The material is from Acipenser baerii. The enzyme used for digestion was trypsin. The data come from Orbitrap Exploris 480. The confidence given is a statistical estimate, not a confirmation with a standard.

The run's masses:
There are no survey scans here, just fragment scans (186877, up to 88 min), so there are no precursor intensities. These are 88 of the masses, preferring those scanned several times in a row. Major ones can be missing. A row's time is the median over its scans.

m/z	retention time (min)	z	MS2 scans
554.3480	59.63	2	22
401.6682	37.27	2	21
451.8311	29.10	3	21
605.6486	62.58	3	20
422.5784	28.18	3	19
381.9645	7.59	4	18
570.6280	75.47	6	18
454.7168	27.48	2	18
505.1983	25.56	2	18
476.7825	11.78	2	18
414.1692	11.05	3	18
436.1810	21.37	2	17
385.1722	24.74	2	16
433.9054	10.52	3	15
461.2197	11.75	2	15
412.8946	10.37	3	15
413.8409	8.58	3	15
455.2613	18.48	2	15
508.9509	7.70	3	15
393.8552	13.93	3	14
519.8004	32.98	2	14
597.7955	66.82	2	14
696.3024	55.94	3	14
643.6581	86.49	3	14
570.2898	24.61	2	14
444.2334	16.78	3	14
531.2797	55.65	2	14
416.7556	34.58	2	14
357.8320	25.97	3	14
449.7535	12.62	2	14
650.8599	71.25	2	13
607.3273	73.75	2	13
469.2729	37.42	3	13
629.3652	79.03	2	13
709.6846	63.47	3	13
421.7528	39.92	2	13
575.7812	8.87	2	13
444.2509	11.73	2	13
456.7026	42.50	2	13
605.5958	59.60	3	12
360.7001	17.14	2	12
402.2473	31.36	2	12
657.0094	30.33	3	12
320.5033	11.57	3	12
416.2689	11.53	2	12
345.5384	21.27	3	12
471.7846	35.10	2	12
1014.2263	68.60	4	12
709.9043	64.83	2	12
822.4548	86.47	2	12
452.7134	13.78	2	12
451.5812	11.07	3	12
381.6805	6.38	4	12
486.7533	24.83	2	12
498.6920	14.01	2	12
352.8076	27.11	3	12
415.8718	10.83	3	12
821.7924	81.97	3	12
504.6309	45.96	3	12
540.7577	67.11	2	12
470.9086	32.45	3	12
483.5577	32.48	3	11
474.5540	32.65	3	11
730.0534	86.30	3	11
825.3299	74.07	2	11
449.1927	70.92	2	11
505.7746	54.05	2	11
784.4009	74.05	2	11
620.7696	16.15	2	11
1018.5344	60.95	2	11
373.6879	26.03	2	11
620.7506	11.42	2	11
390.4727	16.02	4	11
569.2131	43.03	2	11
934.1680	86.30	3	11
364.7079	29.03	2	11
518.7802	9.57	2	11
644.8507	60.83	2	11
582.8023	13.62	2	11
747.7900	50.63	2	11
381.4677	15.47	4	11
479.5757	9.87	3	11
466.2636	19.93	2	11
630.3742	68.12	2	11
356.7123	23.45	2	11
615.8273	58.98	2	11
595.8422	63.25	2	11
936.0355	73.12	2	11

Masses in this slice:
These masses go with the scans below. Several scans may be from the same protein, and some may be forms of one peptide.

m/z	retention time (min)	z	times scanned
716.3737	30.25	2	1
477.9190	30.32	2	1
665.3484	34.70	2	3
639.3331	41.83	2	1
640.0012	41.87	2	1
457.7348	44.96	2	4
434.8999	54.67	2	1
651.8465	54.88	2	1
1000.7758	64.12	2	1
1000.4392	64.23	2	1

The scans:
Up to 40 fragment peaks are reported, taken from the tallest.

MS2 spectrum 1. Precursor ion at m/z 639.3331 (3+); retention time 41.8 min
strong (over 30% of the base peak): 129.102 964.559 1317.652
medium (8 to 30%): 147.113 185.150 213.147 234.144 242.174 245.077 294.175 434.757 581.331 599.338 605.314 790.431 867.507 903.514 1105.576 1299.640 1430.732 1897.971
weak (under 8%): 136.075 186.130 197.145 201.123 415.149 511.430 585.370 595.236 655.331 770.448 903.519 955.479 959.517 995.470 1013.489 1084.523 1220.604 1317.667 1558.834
Leading candidate: EDLKLPDSDLGKEIESK
Conf.: secure, 99%
Protein: Large ribosomal subunit protein eL22 (EOD39_0568, A0A444TZ51, Acipenser ruthenus)
Annotated peaks:
147.113  y1
234.144  y2
605.314  y5
790.431  y7
903.514  y8
1105.576  y10
1220.604  y11
1317.652  y12
1430.732  y13
1558.834  y14
245.077  b2
599.338  b5
129.102  y1-H2O
1299.640  y12-H2O
581.331  b5-H2O
995.470  b9-H2O
415.149  PDSD internal

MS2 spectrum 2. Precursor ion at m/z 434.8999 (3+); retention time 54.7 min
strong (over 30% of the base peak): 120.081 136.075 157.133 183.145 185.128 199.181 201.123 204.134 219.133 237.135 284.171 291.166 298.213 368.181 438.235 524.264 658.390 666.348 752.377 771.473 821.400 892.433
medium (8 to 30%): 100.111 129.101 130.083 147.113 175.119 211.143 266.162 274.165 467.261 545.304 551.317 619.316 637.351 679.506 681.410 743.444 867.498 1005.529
Leading candidate: VHMVGIDIFSGK
Conf.: secure, 99%
Protein: Large ribosomal subunit protein eL22 (EOD39_0568, A0A444TZ51, Acipenser ruthenus)
Annotated peaks:
147.113  y1
204.134  y2
291.166  y3
438.235  y4
551.317  y5
666.348  y6
237.135  b2
524.264  b5
637.351  b6
752.377  b7
129.101  y1-H2O
120.081  imm(F)

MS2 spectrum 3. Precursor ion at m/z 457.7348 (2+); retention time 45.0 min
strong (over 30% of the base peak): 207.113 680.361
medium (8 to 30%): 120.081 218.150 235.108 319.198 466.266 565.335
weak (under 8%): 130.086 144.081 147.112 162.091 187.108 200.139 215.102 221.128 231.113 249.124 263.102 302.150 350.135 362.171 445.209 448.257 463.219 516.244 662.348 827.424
Leading candidate: SFDVFTAK
Conf.: secure, 99%
Protein: Cystatin-B (EOD39_17489, A0A444V3A7, Acipenser ruthenus)
Annotated peaks:
147.112  y1
218.150  y2
319.198  y3
466.266  y4
565.335  y5
680.361  y6
827.424  y7
235.108  b2
350.135  b3
130.086  y1-NH3
200.139  y2-H2O
448.257  y4-H2O
662.348  y6-H2O
207.113  a2
187.108  DV-CO internal
215.102  DV internal
221.128  FT-CO internal
231.113  FT-H2O internal
249.124  FT internal
263.102  FD internal
362.171  FDV internal
463.219  DVFT internal
120.081  imm(F)

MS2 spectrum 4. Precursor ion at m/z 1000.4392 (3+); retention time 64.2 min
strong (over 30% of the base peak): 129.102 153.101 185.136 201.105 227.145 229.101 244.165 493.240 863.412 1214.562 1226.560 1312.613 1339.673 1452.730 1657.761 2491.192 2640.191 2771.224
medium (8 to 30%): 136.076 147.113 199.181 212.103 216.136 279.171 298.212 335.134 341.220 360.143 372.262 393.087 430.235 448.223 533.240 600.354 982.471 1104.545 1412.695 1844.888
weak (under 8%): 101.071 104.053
Leading candidate: PMMC[+45.9877]GGTSESKPATDEVQQIC[+45.9877]NEVKPK
Conf.: probable, 90%
Protein: Cystatin-B (EOD39_17489, A0A444V3A7, Acipenser ruthenus)
Annotated peaks:
147.113  y1
244.165  y2
372.262  y3
863.412  y7
1104.545  y9
1844.888  y16
2491.192  y23
2640.191  y24
2771.224  y25
229.101  b2
360.143  b3
129.102  y1-H2O
201.105  a2
216.136  SK internal
101.071  imm(Q)
104.053  imm(M)

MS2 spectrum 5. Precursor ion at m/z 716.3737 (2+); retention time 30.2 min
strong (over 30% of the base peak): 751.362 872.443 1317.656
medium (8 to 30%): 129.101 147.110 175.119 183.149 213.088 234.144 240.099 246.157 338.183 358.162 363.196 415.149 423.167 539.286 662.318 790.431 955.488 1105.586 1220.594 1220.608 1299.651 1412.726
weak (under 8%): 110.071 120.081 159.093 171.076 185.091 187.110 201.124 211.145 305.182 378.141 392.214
Leading candidate: LPDSDLGKEIESK isolated at M+1
Conf.: secure, 99%
Protein: Large ribosomal subunit protein eL22 (EOD39_0568, A0A444TZ51, Acipenser ruthenus)
Annotated peaks:
147.110  y1
234.144  y2
790.431  y7
1105.586  y10
1220.594  y11
1317.656  y12
211.145  b2
955.488  b9
129.101  y1-H2O
1299.651  y12-H2O
183.149  a2
185.091  PD-CO internal
213.088  PD internal
415.149  PDSD internal

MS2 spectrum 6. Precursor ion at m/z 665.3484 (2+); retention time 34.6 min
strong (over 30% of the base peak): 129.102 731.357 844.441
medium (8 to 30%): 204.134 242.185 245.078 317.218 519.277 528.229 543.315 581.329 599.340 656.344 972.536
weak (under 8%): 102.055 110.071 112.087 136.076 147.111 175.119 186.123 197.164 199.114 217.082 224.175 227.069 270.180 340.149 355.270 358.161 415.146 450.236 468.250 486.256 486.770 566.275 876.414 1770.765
Compared with scan 1, this peptide measures about 586.30 Da lighter. Shared peaks include scan 1's b2, b5 and y1. Shifted by that mass: scan 1's y7 to 204.134 (y2 here), y8 to 317.218 (y3 here), y10 to 519.277 (y5 here), y12 to 731.357 (y7 here), y13 to 844.441 (y8 here).
Leading candidate: EDLKLPDSDLGK
Conf.: secure, 99%
Protein: Large ribosomal subunit protein eL22 (EOD39_0568, A0A444TZ51, Acipenser ruthenus)
Annotated peaks:
147.111  y1
204.134  y2
317.218  y3
519.277  y5
731.357  y7
844.441  y8
972.536  y9
486.770  y9²⁺
543.315  y10²⁺
245.078  b2
358.161  b3
486.256  b4
599.340  b5
129.102  y1-H2O
186.123  y2-H2O
227.069  b2-H2O
340.149  b3-H2O
468.250  b4-H2O
581.329  b5-H2O
102.055  a1
217.082  a2
656.344  precursor-H2O²⁺
242.185  LK internal
355.270  LKL internal
415.146  PDSD internal
528.229  PDSDL internal

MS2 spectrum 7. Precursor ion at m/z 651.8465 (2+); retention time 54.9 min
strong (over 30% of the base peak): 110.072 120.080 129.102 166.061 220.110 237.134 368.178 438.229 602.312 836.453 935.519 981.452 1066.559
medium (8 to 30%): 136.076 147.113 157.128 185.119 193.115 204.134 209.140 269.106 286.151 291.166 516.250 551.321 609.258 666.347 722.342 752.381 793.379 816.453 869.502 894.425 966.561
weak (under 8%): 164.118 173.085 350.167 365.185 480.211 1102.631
The same neutral mass as scan 2, in a different charge state and at about the same time. Shared peaks include that scan's b2, b7, y1, y2, y3, y4, y5 and y6.
Leading candidate: VHMVGIDIFSGK
Conf.: secure, 99%
Protein: Large ribosomal subunit protein eL22 (EOD39_0568, A0A444TZ51, Acipenser ruthenus)
Annotated peaks:
147.113  y1
204.134  y2
291.166  y3
438.229  y4
551.321  y5
666.347  y6
836.453  y8
935.519  y9
1066.559  y10
602.312  y11²⁺
237.134  b2
368.178  b3
752.381  b7
129.102  y1-H2O
350.167  b3-H2O
209.140  a2
269.106  HM internal
110.072  imm(H)
120.080  imm(F)

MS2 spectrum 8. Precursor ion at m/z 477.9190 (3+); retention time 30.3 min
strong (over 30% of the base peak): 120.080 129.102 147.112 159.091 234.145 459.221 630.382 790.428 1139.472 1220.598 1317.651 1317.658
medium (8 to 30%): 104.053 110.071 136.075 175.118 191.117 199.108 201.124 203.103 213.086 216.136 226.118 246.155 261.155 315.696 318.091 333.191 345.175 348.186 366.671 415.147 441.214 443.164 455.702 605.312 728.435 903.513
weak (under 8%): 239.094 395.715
Leading candidate: LPDSDLGKEIESK isolated at M+1
Conf.: secure, 99%
Protein: Large ribosomal subunit protein eL22 (EOD39_0568, A0A444TZ51, Acipenser ruthenus)
Annotated peaks:
147.112  y1
234.145  y2
605.312  y5
790.428  y7
395.715  y7²⁺
903.513  y8
1220.598  y11
1317.651  y12
129.102  y1-H2O
216.136  y2-H2O
345.175  y3-H2O
318.091  DSD internal
415.147  PDSD internal

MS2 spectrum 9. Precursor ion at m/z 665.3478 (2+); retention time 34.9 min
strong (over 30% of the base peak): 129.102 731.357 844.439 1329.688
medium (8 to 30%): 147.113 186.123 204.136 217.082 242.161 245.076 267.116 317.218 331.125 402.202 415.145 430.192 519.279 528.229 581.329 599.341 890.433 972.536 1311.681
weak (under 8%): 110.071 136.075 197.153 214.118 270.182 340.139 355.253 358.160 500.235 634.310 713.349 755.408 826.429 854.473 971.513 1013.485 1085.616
Same precursor as scan 6 and at about the same time. Shared peaks include scan 6's b5, y1, y2, y3, y5, y7, y8 and y9.
Leading candidate: EDLKLPDSDLGK
Conf.: secure, 99%
Protein: Large ribosomal subunit protein eL22 (EOD39_0568, A0A444TZ51, Acipenser ruthenus)
Annotated peaks:
147.113  y1
204.136  y2
317.218  y3
519.279  y5
634.310  y6
731.357  y7
844.439  y8
972.536  y9
1085.616  y10
245.076  b2
358.160  b3
599.341  b5
1013.485  b9
129.102  y1-H2O
186.123  y2-H2O
713.349  y7-H2O
826.429  y8-H2O
581.329  b5-H2O
217.082  a2
1329.688  precursor
415.145  PDSD internal
528.229  PDSDL internal

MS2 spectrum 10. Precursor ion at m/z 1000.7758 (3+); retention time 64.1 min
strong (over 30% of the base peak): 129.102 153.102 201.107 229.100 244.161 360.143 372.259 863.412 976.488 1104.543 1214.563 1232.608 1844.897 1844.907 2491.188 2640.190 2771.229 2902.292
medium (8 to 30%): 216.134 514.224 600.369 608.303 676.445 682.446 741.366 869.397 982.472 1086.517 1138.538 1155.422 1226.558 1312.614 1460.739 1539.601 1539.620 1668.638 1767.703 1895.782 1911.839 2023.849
Leading candidate: PMMC[+45.9877]GGTSESKPATDEVQQIC[+45.9877]NEVKPK isolated at M+1
Conf.: secure, 99%
Protein: Cystatin-B (EOD39_17489, A0A444V3A7, Acipenser ruthenus)
Annotated peaks:
244.161  y2
372.259  y3
600.369  y5
863.412  y7
976.488  y8
1104.543  y9
1232.608  y10
1460.739  y12
1844.897  y16
1138.538  y20²⁺
2491.188  y23
2640.190  y24
2771.229  y25
2902.292  y26
229.100  b2
360.143  b3
1155.422  b11
1539.601  b15
1668.638  b16
1767.703  b17
1895.782  b18
2023.849  b19
129.102  y1-H2O
608.303  y10-NH3²⁺
1086.517  y19-NH3²⁺
201.107  a2
216.134  SK internal

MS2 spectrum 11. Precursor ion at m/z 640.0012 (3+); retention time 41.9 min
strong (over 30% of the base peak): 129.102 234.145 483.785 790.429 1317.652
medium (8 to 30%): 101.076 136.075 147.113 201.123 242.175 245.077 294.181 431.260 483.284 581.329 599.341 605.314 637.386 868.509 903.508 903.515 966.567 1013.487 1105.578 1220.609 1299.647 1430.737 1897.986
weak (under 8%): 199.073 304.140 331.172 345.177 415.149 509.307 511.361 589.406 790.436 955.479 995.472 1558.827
Leading candidate: EDLKLPDSDLGKEIESK isolated at M+2
Conf.: secure, 99%
Protein: Large ribosomal subunit protein eL22 (EOD39_0568, A0A444TZ51, Acipenser ruthenus)
Annotated peaks:
147.113  y1
234.145  y2
605.314  y5
790.429  y7
903.515  y8
1105.578  y10
1220.609  y11
1317.652  y12
1430.737  y13
1558.827  y14
245.077  b2
599.341  b5
1013.487  b9
129.102  y1-H2O
345.177  y3-H2O
1299.647  y12-H2O
581.329  b5-H2O
995.472  b9-H2O
415.149  PDSD internal

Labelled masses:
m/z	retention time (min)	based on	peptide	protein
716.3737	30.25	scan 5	LPDSDLGKEIESK isolated at M+1	Large ribosomal subunit protein eL22 (A0A444TZ51)
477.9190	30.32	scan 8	LPDSDLGKEIESK isolated at M+1	Large ribosomal subunit protein eL22 (A0A444TZ51)
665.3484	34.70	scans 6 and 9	EDLKLPDSDLGK	Large ribosomal subunit protein eL22 (A0A444TZ51)
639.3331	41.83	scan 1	EDLKLPDSDLGKEIESK	Large ribosomal subunit protein eL22 (A0A444TZ51)
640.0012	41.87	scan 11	EDLKLPDSDLGKEIESK isolated at M+2	Large ribosomal subunit protein eL22 (A0A444TZ51)
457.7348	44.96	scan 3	SFDVFTAK	Cystatin-B (A0A444V3A7)
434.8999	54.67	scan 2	VHMVGIDIFSGK	Large ribosomal subunit protein eL22 (A0A444TZ51)
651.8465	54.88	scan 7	VHMVGIDIFSGK	Large ribosomal subunit protein eL22 (A0A444TZ51)
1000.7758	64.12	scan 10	PMMC[+45.9877]GGTSESKPATDEVQQIC[+45.9877]NEVKPK isolated at M+1	Cystatin-B (A0A444V3A7)
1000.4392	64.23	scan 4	PMMC[+45.9877]GGTSESKPATDEVQQIC[+45.9877]NEVKPK	Cystatin-B (A0A444V3A7)

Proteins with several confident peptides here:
- Scans 1, 2, 5, 6, 7, 8, 9 and 11: 4 peptides of Large ribosomal subunit protein eL22 (EOD39_0568, A0A444TZ51, Acipenser ruthenus). These scans cover residues 1960-1971 and 2014-2030 of its 2193 residues.
- Scans 3, 4 and 10: 2 peptides of Cystatin-B (EOD39_17489, A0A444V3A7, Acipenser ruthenus). These scans cover residues 2-28 and 36-43 of its 100 residues.